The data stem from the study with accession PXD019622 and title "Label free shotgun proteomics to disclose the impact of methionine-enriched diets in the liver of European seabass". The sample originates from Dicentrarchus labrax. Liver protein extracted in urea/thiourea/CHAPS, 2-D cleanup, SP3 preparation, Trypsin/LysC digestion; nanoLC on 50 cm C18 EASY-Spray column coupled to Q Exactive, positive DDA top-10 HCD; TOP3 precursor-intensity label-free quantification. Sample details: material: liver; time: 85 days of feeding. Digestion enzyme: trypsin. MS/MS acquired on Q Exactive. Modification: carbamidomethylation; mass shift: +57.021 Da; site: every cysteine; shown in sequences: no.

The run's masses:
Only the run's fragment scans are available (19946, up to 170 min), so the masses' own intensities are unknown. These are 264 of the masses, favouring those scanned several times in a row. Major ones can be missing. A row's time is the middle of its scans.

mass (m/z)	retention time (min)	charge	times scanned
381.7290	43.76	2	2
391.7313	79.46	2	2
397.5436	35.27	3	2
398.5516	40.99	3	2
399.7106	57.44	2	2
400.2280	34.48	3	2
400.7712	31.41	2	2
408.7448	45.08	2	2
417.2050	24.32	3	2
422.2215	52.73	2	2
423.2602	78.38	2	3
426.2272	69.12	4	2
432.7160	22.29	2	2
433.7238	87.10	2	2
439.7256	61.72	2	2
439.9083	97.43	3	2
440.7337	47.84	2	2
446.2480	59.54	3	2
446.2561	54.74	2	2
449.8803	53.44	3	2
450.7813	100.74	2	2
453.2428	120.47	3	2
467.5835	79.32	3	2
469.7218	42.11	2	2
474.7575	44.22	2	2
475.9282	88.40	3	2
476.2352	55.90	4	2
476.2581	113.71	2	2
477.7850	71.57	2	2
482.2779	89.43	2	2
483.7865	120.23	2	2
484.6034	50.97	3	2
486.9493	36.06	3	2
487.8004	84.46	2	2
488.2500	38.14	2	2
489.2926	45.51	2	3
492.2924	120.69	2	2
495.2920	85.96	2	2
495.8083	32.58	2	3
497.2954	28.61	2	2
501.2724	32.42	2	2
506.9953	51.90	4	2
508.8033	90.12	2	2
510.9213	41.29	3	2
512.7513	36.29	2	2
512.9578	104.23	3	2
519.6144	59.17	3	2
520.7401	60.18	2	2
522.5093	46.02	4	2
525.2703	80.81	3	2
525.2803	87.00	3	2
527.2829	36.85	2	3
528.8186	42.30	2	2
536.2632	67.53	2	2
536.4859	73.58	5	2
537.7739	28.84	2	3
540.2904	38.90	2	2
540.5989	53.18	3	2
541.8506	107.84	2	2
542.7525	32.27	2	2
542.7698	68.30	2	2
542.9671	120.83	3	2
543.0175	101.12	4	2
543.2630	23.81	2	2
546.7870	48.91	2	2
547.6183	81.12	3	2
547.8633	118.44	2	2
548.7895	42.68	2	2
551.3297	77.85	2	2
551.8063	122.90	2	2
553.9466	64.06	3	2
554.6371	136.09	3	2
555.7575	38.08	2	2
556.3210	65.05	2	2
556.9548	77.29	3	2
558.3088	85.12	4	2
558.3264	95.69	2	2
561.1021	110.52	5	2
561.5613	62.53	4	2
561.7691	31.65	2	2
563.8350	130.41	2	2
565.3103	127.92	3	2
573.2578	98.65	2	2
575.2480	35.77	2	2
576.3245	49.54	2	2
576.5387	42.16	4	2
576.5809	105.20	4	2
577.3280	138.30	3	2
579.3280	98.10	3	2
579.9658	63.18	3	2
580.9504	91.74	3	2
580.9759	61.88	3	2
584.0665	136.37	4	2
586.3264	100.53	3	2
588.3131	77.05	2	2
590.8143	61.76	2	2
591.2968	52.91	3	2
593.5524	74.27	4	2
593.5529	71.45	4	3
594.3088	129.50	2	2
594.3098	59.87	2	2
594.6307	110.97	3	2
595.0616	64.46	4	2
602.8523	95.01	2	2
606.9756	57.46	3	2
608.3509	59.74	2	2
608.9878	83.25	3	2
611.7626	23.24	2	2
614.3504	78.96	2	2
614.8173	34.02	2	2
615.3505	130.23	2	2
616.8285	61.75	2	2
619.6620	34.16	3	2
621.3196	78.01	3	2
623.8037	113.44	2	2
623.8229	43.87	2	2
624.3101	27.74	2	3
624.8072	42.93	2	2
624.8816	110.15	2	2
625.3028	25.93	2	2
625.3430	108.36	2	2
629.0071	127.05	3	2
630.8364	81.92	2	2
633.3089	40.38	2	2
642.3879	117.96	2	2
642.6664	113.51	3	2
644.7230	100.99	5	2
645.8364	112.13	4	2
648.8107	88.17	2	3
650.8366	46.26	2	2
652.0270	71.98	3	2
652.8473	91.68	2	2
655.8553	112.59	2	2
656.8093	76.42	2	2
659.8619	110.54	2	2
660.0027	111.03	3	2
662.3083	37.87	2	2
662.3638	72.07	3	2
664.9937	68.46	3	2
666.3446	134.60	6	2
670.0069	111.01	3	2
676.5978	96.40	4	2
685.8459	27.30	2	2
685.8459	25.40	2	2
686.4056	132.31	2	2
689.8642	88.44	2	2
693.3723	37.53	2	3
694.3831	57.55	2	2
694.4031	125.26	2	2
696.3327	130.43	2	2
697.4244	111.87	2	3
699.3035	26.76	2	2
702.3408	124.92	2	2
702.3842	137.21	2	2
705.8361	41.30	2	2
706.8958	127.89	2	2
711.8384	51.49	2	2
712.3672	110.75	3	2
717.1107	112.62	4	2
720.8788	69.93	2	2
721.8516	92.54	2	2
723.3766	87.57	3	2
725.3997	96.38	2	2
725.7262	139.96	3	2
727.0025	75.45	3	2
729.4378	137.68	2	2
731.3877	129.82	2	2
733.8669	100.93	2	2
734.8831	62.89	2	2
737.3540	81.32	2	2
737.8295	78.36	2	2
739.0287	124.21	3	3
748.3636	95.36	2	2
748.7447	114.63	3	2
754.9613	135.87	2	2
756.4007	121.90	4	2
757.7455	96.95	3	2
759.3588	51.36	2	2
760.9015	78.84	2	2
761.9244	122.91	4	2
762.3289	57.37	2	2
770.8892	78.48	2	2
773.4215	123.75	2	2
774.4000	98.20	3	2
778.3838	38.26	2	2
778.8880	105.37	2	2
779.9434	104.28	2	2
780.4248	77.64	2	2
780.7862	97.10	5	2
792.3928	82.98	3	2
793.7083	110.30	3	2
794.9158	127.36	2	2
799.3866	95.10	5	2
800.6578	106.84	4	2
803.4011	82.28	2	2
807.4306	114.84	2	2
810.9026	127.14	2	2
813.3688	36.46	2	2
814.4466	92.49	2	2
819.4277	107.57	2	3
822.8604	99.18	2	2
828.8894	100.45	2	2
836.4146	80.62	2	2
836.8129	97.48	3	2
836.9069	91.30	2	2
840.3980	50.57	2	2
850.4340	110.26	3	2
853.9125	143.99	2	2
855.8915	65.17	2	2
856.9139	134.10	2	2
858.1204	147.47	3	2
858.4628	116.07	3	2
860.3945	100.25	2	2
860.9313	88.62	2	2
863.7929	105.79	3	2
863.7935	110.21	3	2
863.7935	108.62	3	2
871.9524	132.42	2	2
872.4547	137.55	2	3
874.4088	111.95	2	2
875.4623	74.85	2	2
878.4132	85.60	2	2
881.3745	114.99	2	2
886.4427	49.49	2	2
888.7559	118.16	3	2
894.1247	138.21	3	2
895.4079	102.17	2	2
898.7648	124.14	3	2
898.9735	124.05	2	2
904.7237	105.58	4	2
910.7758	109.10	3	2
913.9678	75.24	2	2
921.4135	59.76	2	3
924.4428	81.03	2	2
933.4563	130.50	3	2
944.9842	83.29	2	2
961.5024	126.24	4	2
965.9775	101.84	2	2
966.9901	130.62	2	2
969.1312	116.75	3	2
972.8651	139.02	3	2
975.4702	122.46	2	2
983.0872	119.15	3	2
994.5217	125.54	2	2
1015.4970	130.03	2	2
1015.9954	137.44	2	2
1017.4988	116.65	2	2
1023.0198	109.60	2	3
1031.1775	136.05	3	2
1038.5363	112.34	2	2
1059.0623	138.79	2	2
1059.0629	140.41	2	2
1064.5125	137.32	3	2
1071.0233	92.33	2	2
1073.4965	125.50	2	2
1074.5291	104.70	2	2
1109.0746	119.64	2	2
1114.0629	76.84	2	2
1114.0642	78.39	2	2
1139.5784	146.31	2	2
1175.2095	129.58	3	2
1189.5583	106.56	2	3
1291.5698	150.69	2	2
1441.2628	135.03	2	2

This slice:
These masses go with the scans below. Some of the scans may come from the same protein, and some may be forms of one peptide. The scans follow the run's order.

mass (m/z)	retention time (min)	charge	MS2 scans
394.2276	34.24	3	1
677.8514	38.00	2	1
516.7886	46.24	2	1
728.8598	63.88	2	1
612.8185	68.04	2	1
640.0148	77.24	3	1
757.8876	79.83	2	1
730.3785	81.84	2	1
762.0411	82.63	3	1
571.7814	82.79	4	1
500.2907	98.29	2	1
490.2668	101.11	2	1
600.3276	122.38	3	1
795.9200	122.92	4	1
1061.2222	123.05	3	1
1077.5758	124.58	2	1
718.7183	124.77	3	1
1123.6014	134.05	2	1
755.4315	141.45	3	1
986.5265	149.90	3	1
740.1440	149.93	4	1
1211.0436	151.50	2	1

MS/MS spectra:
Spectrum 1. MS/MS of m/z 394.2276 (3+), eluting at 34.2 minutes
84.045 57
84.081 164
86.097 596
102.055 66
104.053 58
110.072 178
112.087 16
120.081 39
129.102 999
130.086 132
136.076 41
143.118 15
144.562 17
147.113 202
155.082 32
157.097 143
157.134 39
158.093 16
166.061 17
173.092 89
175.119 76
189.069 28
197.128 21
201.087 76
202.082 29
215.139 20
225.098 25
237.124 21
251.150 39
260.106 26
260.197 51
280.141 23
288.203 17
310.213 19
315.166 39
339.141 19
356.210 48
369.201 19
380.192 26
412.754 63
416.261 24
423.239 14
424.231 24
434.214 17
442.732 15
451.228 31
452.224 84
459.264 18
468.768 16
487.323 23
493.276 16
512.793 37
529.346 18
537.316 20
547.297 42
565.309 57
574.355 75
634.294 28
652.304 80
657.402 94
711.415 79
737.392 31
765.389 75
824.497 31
Possible sequences: {"QLDLHSQVIK": "near certain, 99%"}
Protein: Myomesin 2a (myom2a, A0A8C4HZV0)
Peaks accounted for: 84.05 [imm Q-NH3] | 84.08 [imm K-NH3] | 86.10 [imm L/I] | 110.07 [imm H] | 129.10 [y_1-H2O] | 130.09 [y_1-NH3] | 147.11 [y_1] | 260.20 [y_2] | 315.17 [internal SQV] | 356.21 [y_6++] | 412.75 [y_7++] | 452.22 [internal HSQV] | 487.32 [y_4] | 574.36 [y_5] | 711.42 [y_6] | 824.50 [y_7]

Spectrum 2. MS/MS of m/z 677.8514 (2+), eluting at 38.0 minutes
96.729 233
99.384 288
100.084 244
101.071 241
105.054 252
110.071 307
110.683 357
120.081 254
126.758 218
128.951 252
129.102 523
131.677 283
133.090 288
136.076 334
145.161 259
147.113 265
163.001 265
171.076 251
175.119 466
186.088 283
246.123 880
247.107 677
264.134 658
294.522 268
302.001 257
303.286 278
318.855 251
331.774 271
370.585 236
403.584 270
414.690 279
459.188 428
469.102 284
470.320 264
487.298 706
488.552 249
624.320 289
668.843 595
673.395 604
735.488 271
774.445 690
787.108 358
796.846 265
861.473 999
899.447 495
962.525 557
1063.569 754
Possible sequences: {"QYTTSTSVALQR": "near certain, 99%"}
Protein: Huntingtin (htt, A0A8P4K7P9)
Peaks accounted for: 101.07 [a_1] | 136.08 [imm Y] | 175.12 [y_1] | 264.13 [a_2] | 487.30 [y_4] | 668.84 [parent-H2O++] | 673.40 [y_6] | 774.45 [y_7] | 861.47 [y_8] | 962.53 [y_9] | 1063.57 [y_10]

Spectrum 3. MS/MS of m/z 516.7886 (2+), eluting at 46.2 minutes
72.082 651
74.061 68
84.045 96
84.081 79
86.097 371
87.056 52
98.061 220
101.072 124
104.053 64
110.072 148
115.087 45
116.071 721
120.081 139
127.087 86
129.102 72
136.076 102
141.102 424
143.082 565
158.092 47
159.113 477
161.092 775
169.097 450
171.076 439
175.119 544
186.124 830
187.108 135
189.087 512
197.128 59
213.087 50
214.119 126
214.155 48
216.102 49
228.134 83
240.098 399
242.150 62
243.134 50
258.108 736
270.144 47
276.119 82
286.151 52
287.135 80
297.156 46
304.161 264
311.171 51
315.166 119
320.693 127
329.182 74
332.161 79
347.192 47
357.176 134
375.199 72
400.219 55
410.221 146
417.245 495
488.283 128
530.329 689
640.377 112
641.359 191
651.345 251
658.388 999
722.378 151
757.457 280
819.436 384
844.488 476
Possible sequences: {"STSVQLLER": "near certain, 99%"}
Protein: Bile salt export pump (LOC127378842, A0A8C4HBF1)
Peaks accounted for: 72.08 [imm V] | 74.06 [imm T] | 84.05 [imm E-H2O] | 86.10 [imm L/I] | 101.07 [imm Q] | 158.09 [y_1-NH3] | 159.11 [internal SV-CO] | 161.09 [a_2] | 169.10 [internal SV-H2O] | 171.08 [b_2-H2O] | 175.12 [y_1] | 187.11 [internal SV] | 189.09 [b_2] | 214.16 [internal QL-CO] | 228.13 [internal VQ] | 242.15 [internal QL] | 243.13 [internal LE] | 258.11 [b_3-H2O] | 276.12 [b_3] | 286.15 [y_2-H2O] | 287.14 [y_2-NH3] | 297.16 [internal SVQ-H2O] | 304.16 [y_2] | 315.17 [internal SVQ] | 320.69 [y_5-H2O++] | 357.18 [b_4-H2O] | 400.22 [y_3-NH3] | 417.25 [y_3] | 530.33 [y_4] | 640.38 [y_5-H2O] | 641.36 [y_5-NH3] | 658.39 [y_5] | 757.46 [y_6] | 844.49 [y_7]

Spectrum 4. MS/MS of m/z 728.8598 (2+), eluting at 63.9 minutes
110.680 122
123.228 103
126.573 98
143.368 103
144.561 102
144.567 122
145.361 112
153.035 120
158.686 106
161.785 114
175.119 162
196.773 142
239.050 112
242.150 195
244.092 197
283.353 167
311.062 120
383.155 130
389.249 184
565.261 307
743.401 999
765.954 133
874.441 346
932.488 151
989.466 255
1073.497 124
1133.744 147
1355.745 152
Possible sequences: {"EPIQDMPQETLR": "very likely, 90%"}
Protein: phosphoinositide 5-phosphatase (A0A8C4F5I7)
Peaks accounted for: 175.12 [y_1] | 242.15 [internal IQ] | 244.09 [internal QD] | 389.25 [y_3] | 565.26 [b_5-H2O] | 743.40 [y_6] | 874.44 [y_7] | 989.47 [y_8]

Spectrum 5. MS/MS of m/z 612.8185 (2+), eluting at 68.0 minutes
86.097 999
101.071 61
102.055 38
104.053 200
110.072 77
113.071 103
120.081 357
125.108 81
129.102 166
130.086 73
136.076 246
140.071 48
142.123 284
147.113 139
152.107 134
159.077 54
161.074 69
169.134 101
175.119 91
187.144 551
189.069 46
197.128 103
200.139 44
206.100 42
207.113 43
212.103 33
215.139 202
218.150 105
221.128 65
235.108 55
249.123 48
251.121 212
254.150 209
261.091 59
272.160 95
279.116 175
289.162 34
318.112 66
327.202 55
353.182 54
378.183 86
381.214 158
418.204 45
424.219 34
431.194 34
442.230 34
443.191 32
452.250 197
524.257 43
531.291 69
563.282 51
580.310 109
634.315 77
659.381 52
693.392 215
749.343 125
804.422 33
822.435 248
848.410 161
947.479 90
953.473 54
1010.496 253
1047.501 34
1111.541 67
Possible sequences: {"LTGMELQAYAK": "near certain, 99%"}
Protein: Bile salt export pump (LOC127378842, A0A8C4HBF1)
Peaks accounted for: 86.10 [imm L/I] | 101.07 [imm Q] | 102.06 [imm E] | 104.05 [imm M] | 129.10 [y_1-H2O] | 130.09 [y_1-NH3] | 136.08 [imm Y] | 147.11 [y_1] | 159.08 [internal TG] | 161.07 [internal GM-CO] | 187.14 [a_2] | 189.07 [internal GM] | 197.13 [b_2-H2O] | 200.14 [y_2-H2O] | 207.11 [internal AY-CO] | 215.14 [b_2] | 218.15 [y_2] | 235.11 [internal AY] | 254.15 [b_3-H2O] | 261.09 [internal ME] | 272.16 [b_3] | 318.11 [internal GME] | 381.21 [y_3] | 431.19 [internal GMEL] | 442.23 [internal ELQA] | 452.25 [y_4] | 563.28 [y_5-NH3] | 580.31 [y_5] | 693.39 [y_6] | 804.42 [y_7-H2O] | 822.44 [y_7] | 953.47 [y_8] | 1010.50 [y_9] | 1111.54 [y_10]

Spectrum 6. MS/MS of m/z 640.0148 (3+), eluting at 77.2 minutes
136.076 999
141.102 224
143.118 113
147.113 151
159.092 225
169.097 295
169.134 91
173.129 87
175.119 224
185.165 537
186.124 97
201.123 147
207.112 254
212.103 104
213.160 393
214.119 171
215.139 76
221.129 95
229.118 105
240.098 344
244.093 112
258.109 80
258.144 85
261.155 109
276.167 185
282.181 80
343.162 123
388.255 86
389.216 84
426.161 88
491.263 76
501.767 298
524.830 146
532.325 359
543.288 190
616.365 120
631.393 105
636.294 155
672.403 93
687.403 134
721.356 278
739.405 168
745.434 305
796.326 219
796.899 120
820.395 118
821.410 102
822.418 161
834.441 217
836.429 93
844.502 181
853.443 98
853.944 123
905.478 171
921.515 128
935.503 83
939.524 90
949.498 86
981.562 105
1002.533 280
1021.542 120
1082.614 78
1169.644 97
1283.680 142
Possible sequences: {"VLIDGHNSTHVNVPFLR": "near certain, 99%"}
Protein: Bile salt export pump (LOC127378842, A0A8C4HBF1)
Peaks accounted for: 175.12 [y_1] | 185.17 [a_2] | 213.16 [b_2] | 532.33 [y_4] | 631.39 [y_5] | 745.43 [y_6] | 796.90 [y_14++] | 836.43 [b_8] | 844.50 [y_7] | 853.44 [y_15++] | 853.94 [y_15++ isotope] | 981.56 [y_8] | 1082.61 [y_9] | 1169.64 [y_10] | 1283.68 [y_11]

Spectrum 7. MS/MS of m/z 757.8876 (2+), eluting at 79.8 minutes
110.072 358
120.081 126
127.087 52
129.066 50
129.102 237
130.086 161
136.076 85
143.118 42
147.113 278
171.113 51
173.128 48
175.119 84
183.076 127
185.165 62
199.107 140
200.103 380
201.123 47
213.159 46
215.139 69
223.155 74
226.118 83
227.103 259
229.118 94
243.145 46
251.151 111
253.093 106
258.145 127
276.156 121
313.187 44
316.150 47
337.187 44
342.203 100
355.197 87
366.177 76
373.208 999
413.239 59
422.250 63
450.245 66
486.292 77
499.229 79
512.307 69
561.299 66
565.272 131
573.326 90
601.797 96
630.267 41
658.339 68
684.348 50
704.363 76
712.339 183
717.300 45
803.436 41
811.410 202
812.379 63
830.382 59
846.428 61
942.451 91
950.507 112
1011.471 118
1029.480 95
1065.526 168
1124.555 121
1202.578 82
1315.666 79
Possible sequences: {"AQLHDFVMSLPEK": "near certain, 99%"}
Protein: Bile salt export pump (LOC127378842, A0A8C4HBF1)
Peaks accounted for: 110.07 [imm H] | 120.08 [imm F] | 129.10 [y_1-H2O] | 130.09 [y_1-NH3] | 147.11 [y_1] | 173.13 [internal SL-CO] | 183.08 [b_2-NH3] | 199.11 [internal PE-CO] | 200.10 [b_2] | 201.12 [internal SL] | 223.16 [internal LH-CO] | 227.10 [internal PE] | 251.15 [internal LH] | 253.09 [internal HD] | 258.15 [y_2-H2O] | 276.16 [y_2] | 313.19 [b_3] | 355.20 [y_3-H2O] | 366.18 [internal LHD] | 373.21 [y_3] | 422.25 [a_4] | 450.25 [b_4] | 486.29 [y_4] | 499.23 [internal HDFV] | 565.27 [b_5] | 573.33 [y_5] | 601.80 [y_10++] | 658.34 [y_11++] | 684.35 [a_6] | 704.36 [y_6] | 712.34 [b_6] | 803.44 [y_7] | 811.41 [b_7] | 942.45 [b_8] | 950.51 [y_8] | 1011.47 [b_9-H2O] | 1029.48 [b_9] | 1065.53 [y_9] | 1124.56 [b_10-H2O] | 1202.58 [y_10] | 1315.67 [y_11]

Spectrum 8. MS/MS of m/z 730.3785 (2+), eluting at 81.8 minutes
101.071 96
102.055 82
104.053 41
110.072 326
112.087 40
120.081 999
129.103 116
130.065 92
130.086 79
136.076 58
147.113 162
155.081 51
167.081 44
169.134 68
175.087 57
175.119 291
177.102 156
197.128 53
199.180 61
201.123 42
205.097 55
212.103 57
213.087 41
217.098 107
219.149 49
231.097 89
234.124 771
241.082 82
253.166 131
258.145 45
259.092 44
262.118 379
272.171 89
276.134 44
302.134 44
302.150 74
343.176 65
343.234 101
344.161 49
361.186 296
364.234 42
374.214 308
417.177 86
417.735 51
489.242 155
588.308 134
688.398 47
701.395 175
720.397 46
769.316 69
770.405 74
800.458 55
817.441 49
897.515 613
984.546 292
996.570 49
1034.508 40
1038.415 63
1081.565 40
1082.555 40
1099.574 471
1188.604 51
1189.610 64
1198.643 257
Possible sequences: {"NFVDSPVIVDAQR": "near certain, 99%"}
Protein: Glucosylceramidase (gba1, A0A8P4GHX6)
Peaks accounted for: 101.07 [imm Q] | 112.09 [imm R-NH3] | 120.08 [imm F] | 169.13 [internal PV-CO] | 175.12 [y_1] | 197.13 [internal PV] | 234.12 [a_2] | 262.12 [b_2] | 302.13 [internal VDS] | 343.18 [b_3-H2O] | 344.16 [b_3-NH3] | 361.19 [b_3] | 374.21 [y_3] | 489.24 [y_4] | 588.31 [y_5] | 701.40 [y_6] | 800.46 [y_7] | 897.52 [y_8] | 984.55 [y_9] | 1081.57 [y_10-H2O] | 1082.56 [y_10-NH3] | 1099.57 [y_10] | 1198.64 [y_11]
Another precursor seems to contribute: IRELEEILSAER/2 at m/z 729.40, with 688.40 [y_6] | 770.41 [b_6] | 817.44 [y_7] | 996.57 [b_8] | 1188.60 [y_10]

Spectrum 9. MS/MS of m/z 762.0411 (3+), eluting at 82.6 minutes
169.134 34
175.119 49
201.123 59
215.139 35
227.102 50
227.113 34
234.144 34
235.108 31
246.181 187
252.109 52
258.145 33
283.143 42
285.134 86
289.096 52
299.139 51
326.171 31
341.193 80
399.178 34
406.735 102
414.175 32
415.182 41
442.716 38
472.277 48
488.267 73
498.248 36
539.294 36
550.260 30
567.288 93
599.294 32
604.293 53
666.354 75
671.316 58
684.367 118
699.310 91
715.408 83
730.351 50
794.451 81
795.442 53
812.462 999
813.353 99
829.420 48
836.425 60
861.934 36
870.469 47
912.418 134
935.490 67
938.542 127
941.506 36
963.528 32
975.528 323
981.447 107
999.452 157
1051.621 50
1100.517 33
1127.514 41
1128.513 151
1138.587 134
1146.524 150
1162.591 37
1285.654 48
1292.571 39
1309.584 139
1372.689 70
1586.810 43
Possible sequences: {"GDIEFHNVSFYYPSRPEVK": "near certain, 99%"}
Protein: Bile salt export pump (LOC127378842, A0A8C4HBF1)
Peaks accounted for: 227.10 [internal PE] | 235.11 [internal SF] | 246.18 [y_2] | 252.11 [internal HN] | 258.15 [a_3] | 285.13 [internal FH] | 326.17 [internal PEV] | 341.19 [internal PSR] | 399.18 [internal FHN] | 406.74 [y_7++] | 414.18 [internal EFH] | 415.18 [b_4] | 472.28 [y_4] | 488.27 [y_8++] | 498.25 [internal FHNV] | 567.29 [internal PSRPE] | 666.35 [internal PSRPEV] | 671.32 [a_6] | 699.31 [b_6] | 715.41 [y_6] | 794.45 [y_7-H2O] | 795.44 [y_7-NH3] | 812.46 [y_7] | 813.35 [b_7] | 861.93 [y_14++] | 912.42 [b_8] | 975.53 [y_8] | 981.45 [b_9-H2O] | 999.45 [b_9] | 1128.51 [b_10-H2O] | 1138.59 [y_9] | 1146.52 [b_10] | 1285.65 [y_10] | 1309.58 [b_11] | 1372.69 [y_11]

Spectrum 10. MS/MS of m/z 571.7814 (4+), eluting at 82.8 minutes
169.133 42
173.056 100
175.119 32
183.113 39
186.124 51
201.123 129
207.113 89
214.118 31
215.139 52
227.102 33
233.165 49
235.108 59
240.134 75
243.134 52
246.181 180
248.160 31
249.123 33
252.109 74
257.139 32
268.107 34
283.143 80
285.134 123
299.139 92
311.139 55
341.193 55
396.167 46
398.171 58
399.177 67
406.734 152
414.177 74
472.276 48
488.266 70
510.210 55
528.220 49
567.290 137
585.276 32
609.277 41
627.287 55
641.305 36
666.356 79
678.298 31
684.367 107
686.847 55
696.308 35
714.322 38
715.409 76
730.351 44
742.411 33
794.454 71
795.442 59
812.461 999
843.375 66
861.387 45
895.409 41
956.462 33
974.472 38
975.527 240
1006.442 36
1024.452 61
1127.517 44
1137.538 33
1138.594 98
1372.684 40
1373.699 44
The same neutral mass as scan 9, at another charge and at about the same time. Shared peaks include scan 9's y_4, y_6, y_7, y_7++, y_8, y_8++, y_9 and y_11.
Possible sequences: {"GDIEFHNVSFYYPSRPEVK": "very likely, 90%"}
Protein: Bile salt export pump (LOC127378842, A0A8C4HBF1)
Peaks accounted for: 173.06 [b_2] | 186.12 [internal NV-CO] | 207.11 [internal SF-CO] | 214.12 [internal NV] | 215.14 [internal IE-CO] | 227.10 [internal PE] | 235.11 [internal SF] | 243.13 [internal IE] | 246.18 [y_2] | 252.11 [internal HN] | 257.14 [internal FH-CO] | 283.14 [internal FY-CO] | 285.13 [internal FH] | 311.14 [internal FY] | 341.19 [internal PSR] | 396.17 [internal EFH-H2O] | 398.17 [b_7-H2O++] | 399.18 [internal FHN] | 406.73 [y_7++] | 414.18 [internal EFH] | 472.28 [y_4] | 488.27 [y_8++] | 528.22 [internal EFHN] | 567.29 [internal PSRPE] | 666.36 [internal PSRPEV] | 686.85 [y_11++] | 715.41 [y_6] | 794.45 [y_7-H2O] | 795.44 [y_7-NH3] | 812.46 [y_7] | 975.53 [y_8] | 1138.59 [y_9] | 1372.68 [y_11] | 1373.70 [y_11 isotope]

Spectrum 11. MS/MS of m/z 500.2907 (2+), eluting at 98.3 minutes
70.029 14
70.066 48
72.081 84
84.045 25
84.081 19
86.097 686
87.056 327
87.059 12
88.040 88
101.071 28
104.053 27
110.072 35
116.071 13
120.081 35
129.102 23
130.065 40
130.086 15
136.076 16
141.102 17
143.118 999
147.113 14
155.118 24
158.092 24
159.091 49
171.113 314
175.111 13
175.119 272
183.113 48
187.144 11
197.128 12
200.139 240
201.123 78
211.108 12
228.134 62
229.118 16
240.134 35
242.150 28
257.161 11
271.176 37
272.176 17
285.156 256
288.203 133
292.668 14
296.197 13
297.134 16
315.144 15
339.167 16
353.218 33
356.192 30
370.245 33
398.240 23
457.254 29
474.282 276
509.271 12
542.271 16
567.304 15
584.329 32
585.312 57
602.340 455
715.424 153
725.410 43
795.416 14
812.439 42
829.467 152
Possible sequences: {"GLNIQWLR": "near certain, 99%"}
Protein: Bile salt export pump (LOC127378842, A0A8C4HBF1)
Peaks accounted for: 84.05 [imm Q-NH3] | 86.10 [imm L/I] | 87.06 [imm N] | 101.07 [imm Q] | 143.12 [a_2] | 158.09 [y_1-NH3] | 159.09 [imm W] | 171.11 [b_2] | 175.12 [y_1] | 200.14 [internal LN-CO] | 228.13 [internal LN] | 242.15 [internal IQ] | 257.16 [a_3] | 271.18 [y_2-NH3] | 285.16 [b_3] | 288.20 [y_2] | 315.14 [internal QW] | 356.19 [internal NIQ] | 370.25 [a_4] | 398.24 [b_4] | 457.25 [y_3-NH3] | 474.28 [y_3] | 509.27 [b_5-NH3] | 542.27 [internal NIQW] | 584.33 [y_4-H2O] | 585.31 [y_4-NH3] | 602.34 [y_4] | 715.42 [y_5] | 812.44 [y_6-NH3] | 829.47 [y_6]

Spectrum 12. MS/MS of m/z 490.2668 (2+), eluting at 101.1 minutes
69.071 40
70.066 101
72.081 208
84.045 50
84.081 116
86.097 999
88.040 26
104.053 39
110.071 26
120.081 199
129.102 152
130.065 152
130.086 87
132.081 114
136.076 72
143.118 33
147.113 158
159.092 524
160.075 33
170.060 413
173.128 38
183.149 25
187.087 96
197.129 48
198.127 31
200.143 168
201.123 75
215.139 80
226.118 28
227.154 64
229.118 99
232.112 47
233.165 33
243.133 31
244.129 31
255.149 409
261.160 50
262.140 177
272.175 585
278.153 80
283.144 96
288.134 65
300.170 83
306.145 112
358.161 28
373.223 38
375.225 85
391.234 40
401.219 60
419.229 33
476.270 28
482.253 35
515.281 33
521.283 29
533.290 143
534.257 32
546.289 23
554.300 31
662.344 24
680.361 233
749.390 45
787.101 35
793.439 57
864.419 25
Possible sequences: {"WLFGTIDK": "near certain, 99%"}
Protein: Ethanolamine kinase (A0A8P4K323)
Peaks accounted for: 84.08 [imm K-NH3] | 86.10 [imm L/I] | 88.04 [imm D] | 120.08 [imm F] | 129.10 [y_1-H2O] | 130.09 [y_1-NH3] | 147.11 [y_1] | 159.09 [imm W] | 197.13 [internal TI-H2O] | 201.12 [internal ID-CO] | 215.14 [internal TI] | 229.12 [internal ID] | 233.17 [internal LF-CO] | 244.13 [y_2-H2O] | 261.16 [internal LF] | 262.14 [y_2] | 272.18 [a_2] | 288.13 [internal FGT-H2O] | 300.17 [b_2] | 306.15 [internal FGT] | 375.23 [y_3] | 419.23 [internal LFGT] | 476.27 [y_4] | 515.28 [y_5-H2O] | 533.29 [y_5] | 662.34 [y_6-H2O] | 680.36 [y_6] | 793.44 [y_7]

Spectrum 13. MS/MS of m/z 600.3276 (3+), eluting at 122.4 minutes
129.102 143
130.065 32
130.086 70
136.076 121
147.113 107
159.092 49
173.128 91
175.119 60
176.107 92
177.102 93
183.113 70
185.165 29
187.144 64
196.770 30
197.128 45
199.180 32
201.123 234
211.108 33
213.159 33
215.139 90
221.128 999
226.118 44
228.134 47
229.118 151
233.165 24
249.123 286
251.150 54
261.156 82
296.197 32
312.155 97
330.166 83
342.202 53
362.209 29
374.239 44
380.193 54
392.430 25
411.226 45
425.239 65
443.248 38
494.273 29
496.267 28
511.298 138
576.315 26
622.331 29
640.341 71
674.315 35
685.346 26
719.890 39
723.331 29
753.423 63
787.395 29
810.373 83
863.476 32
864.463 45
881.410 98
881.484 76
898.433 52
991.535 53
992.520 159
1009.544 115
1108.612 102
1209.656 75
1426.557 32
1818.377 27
Possible sequences: not identified

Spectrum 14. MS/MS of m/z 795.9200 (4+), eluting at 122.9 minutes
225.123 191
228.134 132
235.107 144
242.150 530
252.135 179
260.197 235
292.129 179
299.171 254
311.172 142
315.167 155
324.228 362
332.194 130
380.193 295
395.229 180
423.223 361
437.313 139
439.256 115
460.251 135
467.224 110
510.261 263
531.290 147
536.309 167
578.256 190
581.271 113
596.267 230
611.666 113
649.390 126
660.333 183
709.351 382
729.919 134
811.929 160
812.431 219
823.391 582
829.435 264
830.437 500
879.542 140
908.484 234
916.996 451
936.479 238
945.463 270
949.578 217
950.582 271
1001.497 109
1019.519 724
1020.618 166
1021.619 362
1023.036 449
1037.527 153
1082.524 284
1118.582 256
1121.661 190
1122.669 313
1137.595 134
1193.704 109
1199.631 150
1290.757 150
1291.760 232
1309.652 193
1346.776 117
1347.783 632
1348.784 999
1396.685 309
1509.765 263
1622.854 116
Possible sequences: {"EIHSEINLTVPDPILLSNLHDGLEAQNAK": "near certain, 99%"}
Protein: Proteasome activator complex subunit 3 (PSME3, E6ZHZ8)
Peaks accounted for: 225.12 [b_2-H2O] | 228.13 [internal IN] | 315.17 [y_3-NH3] | 324.23 [internal PIL] | 332.19 [y_3] | 380.19 [b_3] | 423.22 [internal PDPI] | 437.31 [internal PILL] | 439.26 [internal DPIL] | 460.25 [y_4] | 467.22 [b_4] | 510.26 [b_9-H2O++] | 531.29 [y_5] | 536.31 [internal PDPIL] | 578.26 [b_5-H2O] | 596.27 [b_5] | 611.67 [y_17+++] | 649.39 [internal PDPILL] | 660.33 [y_6] | 709.35 [b_6] | 811.93 [y_15++] | 812.43 [y_8-H2O] | 823.39 [b_7] | 830.44 [y_8] | 908.48 [y_17-NH3++] | 917.00 [y_17++] | 936.48 [b_8] | 945.46 [y_9] | 1019.52 [b_9-H2O] | 1023.04 [y_19++] | 1037.53 [b_9] | 1082.52 [y_10] | 1309.65 [y_12] | 1396.69 [y_13] | 1509.77 [y_14] | 1622.85 [y_15]

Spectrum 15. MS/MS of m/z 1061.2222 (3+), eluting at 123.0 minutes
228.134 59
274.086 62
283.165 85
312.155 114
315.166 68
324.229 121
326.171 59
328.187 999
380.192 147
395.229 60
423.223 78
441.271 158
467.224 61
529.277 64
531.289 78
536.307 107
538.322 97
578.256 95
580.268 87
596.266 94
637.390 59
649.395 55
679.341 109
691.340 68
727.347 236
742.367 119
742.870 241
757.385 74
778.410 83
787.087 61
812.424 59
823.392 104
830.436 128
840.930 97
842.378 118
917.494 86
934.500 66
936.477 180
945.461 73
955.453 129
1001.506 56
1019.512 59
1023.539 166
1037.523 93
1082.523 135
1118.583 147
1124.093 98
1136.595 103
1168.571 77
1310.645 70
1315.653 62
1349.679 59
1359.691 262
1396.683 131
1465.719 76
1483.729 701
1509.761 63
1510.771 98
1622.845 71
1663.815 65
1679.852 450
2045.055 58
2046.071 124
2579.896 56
Possible sequences: {"EIHSEINLTVPDPILLSNLHDGLEAQNAK picked at isotope +1": "toss-up, 55%", "EIHSEINLTVPDPILLSN[Deamidated]LHDGLEAQNAK": "toss-up, 45%"}
Protein: Proteasome activator complex subunit 3 (PSME3, E6ZHZ8)
Peaks accounted for, taking the likeliest candidate: 312.16 [internal VPD] | 315.17 [y_3-NH3] | 324.23 [internal PIL] | 326.17 [internal DPI] | 380.19 [b_3] | 423.22 [internal PDPI] | 467.22 [b_4] | 531.29 [y_5] | 536.31 [internal PDPIL] | 578.26 [b_5-H2O] | 596.27 [b_5] | 649.40 [internal PDPILL] | 691.34 [b_6-H2O] | 812.42 [y_8-H2O] | 823.39 [b_7] | 830.44 [y_8] | 936.48 [b_8] | 945.46 [y_9] | 1019.51 [b_9-H2O] | 1037.52 [b_9] | 1082.52 [y_10] | 1136.60 [b_10] | 1396.68 [y_13] | 1509.76 [y_14] | 1510.77 [y_14 isotope] | 1622.85 [y_15] | 2045.06 [y_19] | 2046.07 [y_19 isotope]

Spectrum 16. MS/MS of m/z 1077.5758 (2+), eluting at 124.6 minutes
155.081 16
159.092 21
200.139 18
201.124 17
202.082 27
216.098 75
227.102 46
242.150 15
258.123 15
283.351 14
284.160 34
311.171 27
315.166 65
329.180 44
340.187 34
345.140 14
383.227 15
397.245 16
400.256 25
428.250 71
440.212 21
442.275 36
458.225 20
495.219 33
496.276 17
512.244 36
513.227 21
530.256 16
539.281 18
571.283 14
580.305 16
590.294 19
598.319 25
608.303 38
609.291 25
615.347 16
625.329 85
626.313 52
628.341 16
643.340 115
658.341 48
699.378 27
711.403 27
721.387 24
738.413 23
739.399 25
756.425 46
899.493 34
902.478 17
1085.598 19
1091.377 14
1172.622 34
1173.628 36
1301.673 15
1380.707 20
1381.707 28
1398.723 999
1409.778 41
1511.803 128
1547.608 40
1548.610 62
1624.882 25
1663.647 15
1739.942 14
Possible sequences: {"SQLSNLIPESSVSIAGELGPR": "near certain, 99%"}
Protein: Bile salt export pump (LOC127378842, A0A8C4HBF1)
Peaks accounted for: 155.08 [internal GP] | 201.12 [internal LS] | 202.08 [internal SN] | 216.10 [b_2] | 227.10 [internal PE] | 242.15 [internal QL] | 311.17 [b_3-H2O] | 315.17 [internal LSN] | 329.18 [b_3] | 340.19 [internal IPE] | 428.25 [internal LSNL] | 442.28 [y_4] | 512.24 [b_5-H2O] | 513.23 [b_5-NH3] | 530.26 [b_5] | 615.35 [a_6] | 625.33 [b_6-H2O] | 626.31 [b_6-NH3] | 628.34 [y_6] | 643.34 [b_6] | 699.38 [y_7] | 738.41 [b_7-H2O] | 739.40 [b_7-NH3] | 756.43 [b_7] | 899.49 [y_9] | 1085.60 [y_11] | 1172.62 [y_12] | 1173.63 [y_12 isotope] | 1301.67 [y_13] | 1380.71 [y_14-H2O] | 1381.71 [y_14-NH3] | 1398.72 [y_14] | 1511.80 [y_15] | 1624.88 [y_16]

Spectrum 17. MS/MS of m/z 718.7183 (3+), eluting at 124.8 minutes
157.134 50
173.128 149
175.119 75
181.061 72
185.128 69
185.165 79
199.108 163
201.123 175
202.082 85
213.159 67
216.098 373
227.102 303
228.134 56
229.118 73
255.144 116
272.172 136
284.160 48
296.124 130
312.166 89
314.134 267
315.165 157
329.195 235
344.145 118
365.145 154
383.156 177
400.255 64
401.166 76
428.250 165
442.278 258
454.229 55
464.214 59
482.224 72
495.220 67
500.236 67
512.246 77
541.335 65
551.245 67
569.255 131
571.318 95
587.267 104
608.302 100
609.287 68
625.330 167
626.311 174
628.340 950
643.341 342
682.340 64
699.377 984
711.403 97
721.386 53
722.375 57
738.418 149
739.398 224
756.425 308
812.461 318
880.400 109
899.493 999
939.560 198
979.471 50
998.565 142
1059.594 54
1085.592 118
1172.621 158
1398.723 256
The same neutral mass as scan 16, at another charge and at about the same time. Shared peaks include scan 16's b_7, y_4, y_6, y_7, y_9, y_11, y_12 and y_14.
Possible sequences: {"SQLSNLIPESSVSIAGELGPR": "near certain, 99%"}
Protein: Bile salt export pump (LOC127378842, A0A8C4HBF1)
Peaks accounted for: 157.13 [internal IA-CO] | 173.13 [internal LS-CO] | 175.12 [y_1] | 185.13 [internal IA] | 199.11 [internal PE-CO] | 201.12 [internal LS] | 202.08 [internal SN] | 216.10 [b_2] | 227.10 [internal PE] | 228.13 [internal NL] | 255.14 [y_2-NH3] | 272.17 [y_2] | 296.12 [internal PES-H2O] | 312.17 [y_3-NH3] | 314.13 [internal PES] | 315.17 [internal LSN] | 329.20 [y_3] | 401.17 [internal PESS] | 428.25 [internal LSNL] | 442.28 [y_4] | 500.24 [internal PESSV] | 512.25 [b_5-H2O] | 571.32 [y_5] | 587.27 [internal PESSVS] | 625.33 [b_6-H2O] | 626.31 [b_6-NH3] | 628.34 [y_6] | 643.34 [b_6] | 699.38 [y_7] | 738.42 [b_7-H2O] | 739.40 [b_7-NH3] | 756.43 [b_7] | 812.46 [y_8] | 899.49 [y_9] | 998.57 [y_10] | 1085.59 [y_11] | 1172.62 [y_12] | 1398.72 [y_14]

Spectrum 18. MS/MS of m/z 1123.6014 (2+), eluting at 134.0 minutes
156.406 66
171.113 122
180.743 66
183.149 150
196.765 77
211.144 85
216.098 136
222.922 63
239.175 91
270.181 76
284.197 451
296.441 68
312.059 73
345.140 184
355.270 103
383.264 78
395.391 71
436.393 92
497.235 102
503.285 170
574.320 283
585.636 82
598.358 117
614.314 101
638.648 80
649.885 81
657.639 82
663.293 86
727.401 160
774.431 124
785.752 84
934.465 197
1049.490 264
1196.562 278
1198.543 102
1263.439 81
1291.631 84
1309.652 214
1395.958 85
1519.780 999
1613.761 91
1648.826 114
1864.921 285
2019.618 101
Possible sequences: {"IGIVSQEPILFDCSIAENIK": "very likely, 90%"}
Protein: Bile salt export pump (LOC127378842, A0A8C4HBF1)
Peaks accounted for: 171.11 [b_2] | 183.15 [internal PI-CO] | 211.14 [internal PI] | 216.10 [internal SQ] | 270.18 [internal GIV] | 284.20 [b_3] | 345.14 [internal SQE] | 355.27 [a_4] | 383.26 [b_4] | 503.29 [y_4] | 574.32 [y_5] | 598.36 [b_6] | 727.40 [b_7] | 774.43 [y_7] | 934.47 [y_8] | 1049.49 [y_9] | 1196.56 [y_10] | 1291.63 [y_11-H2O] | 1309.65 [y_11] | 1519.78 [y_13] | 1648.83 [y_14]

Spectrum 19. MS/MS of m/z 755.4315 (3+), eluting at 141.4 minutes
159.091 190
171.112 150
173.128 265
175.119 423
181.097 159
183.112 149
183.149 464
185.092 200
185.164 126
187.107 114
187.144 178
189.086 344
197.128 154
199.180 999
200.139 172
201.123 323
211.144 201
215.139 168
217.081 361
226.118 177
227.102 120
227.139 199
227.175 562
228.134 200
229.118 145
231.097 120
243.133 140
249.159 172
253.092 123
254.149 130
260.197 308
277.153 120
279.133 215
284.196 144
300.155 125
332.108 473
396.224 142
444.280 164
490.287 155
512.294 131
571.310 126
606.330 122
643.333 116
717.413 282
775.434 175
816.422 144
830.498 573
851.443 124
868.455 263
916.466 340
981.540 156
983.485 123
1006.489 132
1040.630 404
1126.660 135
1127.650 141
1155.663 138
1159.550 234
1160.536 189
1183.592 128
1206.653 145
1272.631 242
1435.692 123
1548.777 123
Possible sequences: {"LLELDHFLKDPIINITELK": "near certain, 99%"}
Protein: Proteasome activator complex subunit 3 (PSME3, E6ZHZ8)
Peaks accounted for: 199.18 [a_2] | 227.18 [b_2] | 260.20 [y_2] | 490.29 [y_4] | 717.41 [y_6] | 830.50 [y_7] | 868.46 [b_7] | 981.54 [b_8] | 1040.63 [y_9] | 1155.66 [y_10] | 1206.65 [b_10-H2O]
Another precursor seems to contribute: SEDLASLLYLNESSVMHSLR/3 at m/z 755.38, with 175.12 [y_1] | 217.08 [b_2] | 332.11 [b_3] | 512.29 [y_4] | 643.33 [y_5] | 916.47 [y_8] | 1159.55 [y_10] | 1272.63 [y_11] | 1435.69 [b_13] | 1548.78 [y_13]

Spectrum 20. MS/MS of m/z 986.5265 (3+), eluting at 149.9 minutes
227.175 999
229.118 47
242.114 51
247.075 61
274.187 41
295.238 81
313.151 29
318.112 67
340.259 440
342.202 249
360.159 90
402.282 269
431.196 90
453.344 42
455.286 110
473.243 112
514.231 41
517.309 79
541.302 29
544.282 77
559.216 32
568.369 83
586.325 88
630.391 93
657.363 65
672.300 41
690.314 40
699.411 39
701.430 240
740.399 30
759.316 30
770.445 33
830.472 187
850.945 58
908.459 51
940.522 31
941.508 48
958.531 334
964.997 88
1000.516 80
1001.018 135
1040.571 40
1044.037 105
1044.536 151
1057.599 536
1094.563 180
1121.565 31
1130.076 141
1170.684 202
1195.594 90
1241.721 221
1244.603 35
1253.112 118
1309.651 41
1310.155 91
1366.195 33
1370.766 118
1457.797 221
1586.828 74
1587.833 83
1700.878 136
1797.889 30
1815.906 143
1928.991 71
Possible sequences: {"ILLLDMATSALDNESEAIVQEALDKVR": "near certain, 99%"}
Protein: Bile salt export pump (LOC127378842, A0A8C4HBF1)
Peaks accounted for: 227.18 [b_2] | 229.12 [internal LD] | 247.08 [internal DM] | 274.19 [y_2] | 318.11 [internal DMA] | 340.26 [b_3] | 342.20 [internal LLD] | 360.16 [internal LDM] | 402.28 [y_3] | 431.20 [internal LDMA] | 453.34 [b_4] | 455.29 [internal LLLD] | 473.24 [internal LLDM] | 517.31 [y_4] | 568.37 [b_5] | 630.39 [y_5] | 699.41 [b_6] | 701.43 [y_6] | 770.45 [b_7] | 830.47 [y_7] | 850.95 [y_15++] | 908.46 [y_16++] | 940.52 [b_9-H2O] | 941.51 [y_8-NH3] | 958.53 [b_9] | 965.00 [y_17++] | 1000.52 [y_18++] | 1001.02 [y_18++ isotope] | 1040.57 [y_9-NH3] | 1044.04 [y_19++] | 1044.54 [y_19++ isotope] | 1057.60 [y_9] | 1094.56 [y_20++] | 1121.57 [y_21-NH3++] | 1130.08 [y_21++] | 1170.68 [y_10] | 1195.59 [y_22++] | 1241.72 [y_11] | 1244.60 [y_23-NH3++] | 1253.11 [y_23++] | 1309.65 [y_24++] | 1310.16 [y_24++ isotope] | 1366.20 [y_25++] | 1370.77 [y_12] | 1457.80 [y_13] | 1586.83 [y_14] | 1587.83 [y_14 isotope] | 1700.88 [y_15] | 1797.89 [y_16-H2O] | 1815.91 [y_16] | 1928.99 [y_17]

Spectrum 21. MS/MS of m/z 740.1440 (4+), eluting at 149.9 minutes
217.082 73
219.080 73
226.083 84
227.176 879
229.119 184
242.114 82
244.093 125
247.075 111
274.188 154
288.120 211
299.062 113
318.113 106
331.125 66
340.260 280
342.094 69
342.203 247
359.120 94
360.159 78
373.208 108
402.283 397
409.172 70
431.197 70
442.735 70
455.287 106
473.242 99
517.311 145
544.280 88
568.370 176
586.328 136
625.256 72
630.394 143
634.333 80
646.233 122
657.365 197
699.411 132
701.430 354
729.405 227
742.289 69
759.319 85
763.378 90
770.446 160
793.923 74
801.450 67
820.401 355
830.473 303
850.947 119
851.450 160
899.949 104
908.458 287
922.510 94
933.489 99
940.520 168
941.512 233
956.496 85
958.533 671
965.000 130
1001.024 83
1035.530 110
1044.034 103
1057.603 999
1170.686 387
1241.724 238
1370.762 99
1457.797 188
Same neutral mass as scan 20, at another charge and at about the same time. Recurring here: scan 20's y_10, y_11, y_12, y_13, y_15++, y_16++, y_17++ and y_19++.
Possible sequences: {"ILLLDMATSALDNESEAIVQEALDKVR": "near certain, 99%"}
Protein: Bile salt export pump (LOC127378842, A0A8C4HBF1)
Peaks accounted for: 217.08 [internal ES] | 219.08 [internal DM-CO] | 226.08 [internal NE-H2O] | 227.18 [b_2] | 229.12 [internal LD] | 244.09 [internal NE] | 247.08 [internal DM] | 274.19 [y_2] | 288.12 [internal SEA] | 318.11 [internal DMA] | 331.13 [internal NES] | 340.26 [b_3] | 342.20 [internal LLD] | 359.12 [internal DNE] | 360.16 [internal LDM] | 373.21 [internal TSAL] | 402.28 [y_3] | 431.20 [internal LDMA] | 455.29 [internal LLLD] | 473.24 [internal LLDM] | 517.31 [y_4] | 568.37 [b_5] | 630.39 [y_5] | 699.41 [b_6] | 701.43 [y_6] | 729.41 [y_13++] | 770.45 [b_7] | 793.92 [y_14++] | 830.47 [y_7] | 850.95 [y_15++] | 851.45 [y_15++ isotope] | 899.95 [y_16-NH3++] | 908.46 [y_16++] | 940.52 [b_9-H2O] | 941.51 [y_8-NH3] | 956.50 [y_17-NH3++] | 958.53 [b_9] | 965.00 [y_17++] | 1035.53 [y_19-NH3++] | 1044.03 [y_19++] | 1057.60 [y_9] | 1170.69 [y_10] | 1241.72 [y_11] | 1370.76 [y_12] | 1457.80 [y_13]

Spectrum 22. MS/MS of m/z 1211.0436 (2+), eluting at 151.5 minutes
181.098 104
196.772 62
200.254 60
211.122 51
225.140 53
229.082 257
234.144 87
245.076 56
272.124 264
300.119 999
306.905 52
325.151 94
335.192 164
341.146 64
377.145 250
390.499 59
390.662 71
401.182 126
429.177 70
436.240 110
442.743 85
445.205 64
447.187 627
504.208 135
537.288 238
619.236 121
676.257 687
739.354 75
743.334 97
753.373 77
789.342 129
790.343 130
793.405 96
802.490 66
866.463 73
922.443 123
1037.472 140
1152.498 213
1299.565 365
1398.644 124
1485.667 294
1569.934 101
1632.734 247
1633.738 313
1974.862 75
Possible sequences: {"[Acetyl]-ADAFGDGLFSVFDDEQQTTTSK": "near certain, 99%"}
Protein: Exosome RNA helicase MTR4 (mtrex, A0A8P4GQZ8)
Peaks accounted for: 229.08 [b_2] | 234.14 [y_2] | 245.08 [internal DE] | 272.12 [a_3] | 300.12 [b_3] | 335.19 [y_3] | 377.15 [internal FGDG] | 429.18 [b_4-H2O] | 436.24 [y_4] | 447.19 [b_4] | 504.21 [b_5] | 537.29 [y_5] | 619.24 [b_6] | 676.26 [b_7] | 743.33 [y_13++] | 789.34 [b_8] | 790.34 [b_8 isotope] | 793.41 [y_7] | 922.44 [y_8] | 1037.47 [y_9] | 1152.50 [y_10] | 1299.57 [y_11] | 1398.64 [y_12] | 1485.67 [y_13] | 1632.73 [y_14] | 1633.74 [y_14 isotope]

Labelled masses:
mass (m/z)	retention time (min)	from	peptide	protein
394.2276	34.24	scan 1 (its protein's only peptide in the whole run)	QLDLHSQVIK	myom2a (rests on one peptide)
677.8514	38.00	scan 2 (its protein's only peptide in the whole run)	QYTTSTSVALQR	htt (rests on one peptide)
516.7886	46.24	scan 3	STSVQLLER	Bile salt export pump (A0A8C4HBF1)
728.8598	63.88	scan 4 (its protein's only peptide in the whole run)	EPIQDMPQETLR	phosphoinositide 5-phosphatase (A0A8C4F5I7) (rests on one peptide)
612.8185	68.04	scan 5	LTGMELQAYAK	Bile salt export pump (A0A8C4HBF1)
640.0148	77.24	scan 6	VLIDGHNSTHVNVPFLR	Bile salt export pump (A0A8C4HBF1)
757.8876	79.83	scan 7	AQLHDFVMSLPEK	Bile salt export pump (A0A8C4HBF1)
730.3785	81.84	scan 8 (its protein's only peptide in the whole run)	NFVDSPVIVDAQR	gba1 (rests on one peptide)
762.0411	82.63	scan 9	GDIEFHNVSFYYPSRPEVK	Bile salt export pump (A0A8C4HBF1)
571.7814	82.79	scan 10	GDIEFHNVSFYYPSRPEVK	Bile salt export pump (A0A8C4HBF1)
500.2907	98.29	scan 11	GLNIQWLR	Bile salt export pump (A0A8C4HBF1)
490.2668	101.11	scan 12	WLFGTIDK	Ethanolamine kinase (A0A8P4K323)
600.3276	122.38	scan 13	unknown	-
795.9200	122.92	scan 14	EIHSEINLTVPDPILLSNLHDGLEAQNAK	PSME3
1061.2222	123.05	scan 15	EIHSEINLTVPDPILLSNLHDGLEAQNAK picked at isotope +1 (uncertain)	PSME3
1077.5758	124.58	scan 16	SQLSNLIPESSVSIAGELGPR	Bile salt export pump (A0A8C4HBF1)
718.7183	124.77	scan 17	SQLSNLIPESSVSIAGELGPR	Bile salt export pump (A0A8C4HBF1)
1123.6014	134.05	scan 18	IGIVSQEPILFDCSIAENIK	Bile salt export pump (A0A8C4HBF1)
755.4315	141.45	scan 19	LLELDHFLKDPIINITELK	PSME3
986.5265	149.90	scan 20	ILLLDMATSALDNESEAIVQEALDKVR	Bile salt export pump (A0A8C4HBF1)
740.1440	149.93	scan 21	ILLLDMATSALDNESEAIVQEALDKVR	Bile salt export pump (A0A8C4HBF1)
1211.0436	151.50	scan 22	[Acetyl]-ADAFGDGLFSVFDDEQQTTTSK	mtrex

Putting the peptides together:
- Scans 3, 5, 6, 7, 9, 10, 11, 16, 17, 18, 20 and 21: 9 peptides of Bile salt export pump (LOC127378842, A0A8C4HBF1). These scans cover residues 299-309, 451-469, 521-528, 612-638, 736-756, 1163-1171, 1180-1196, 1199-1218 and 1238-1250 of its 1364 residues.
- Scans 14, 15 and 19: 2 peptides of Proteasome activator complex subunit 3 (PSME3, E6ZHZ8). These scans cover residues 38-85 of its 255 residues.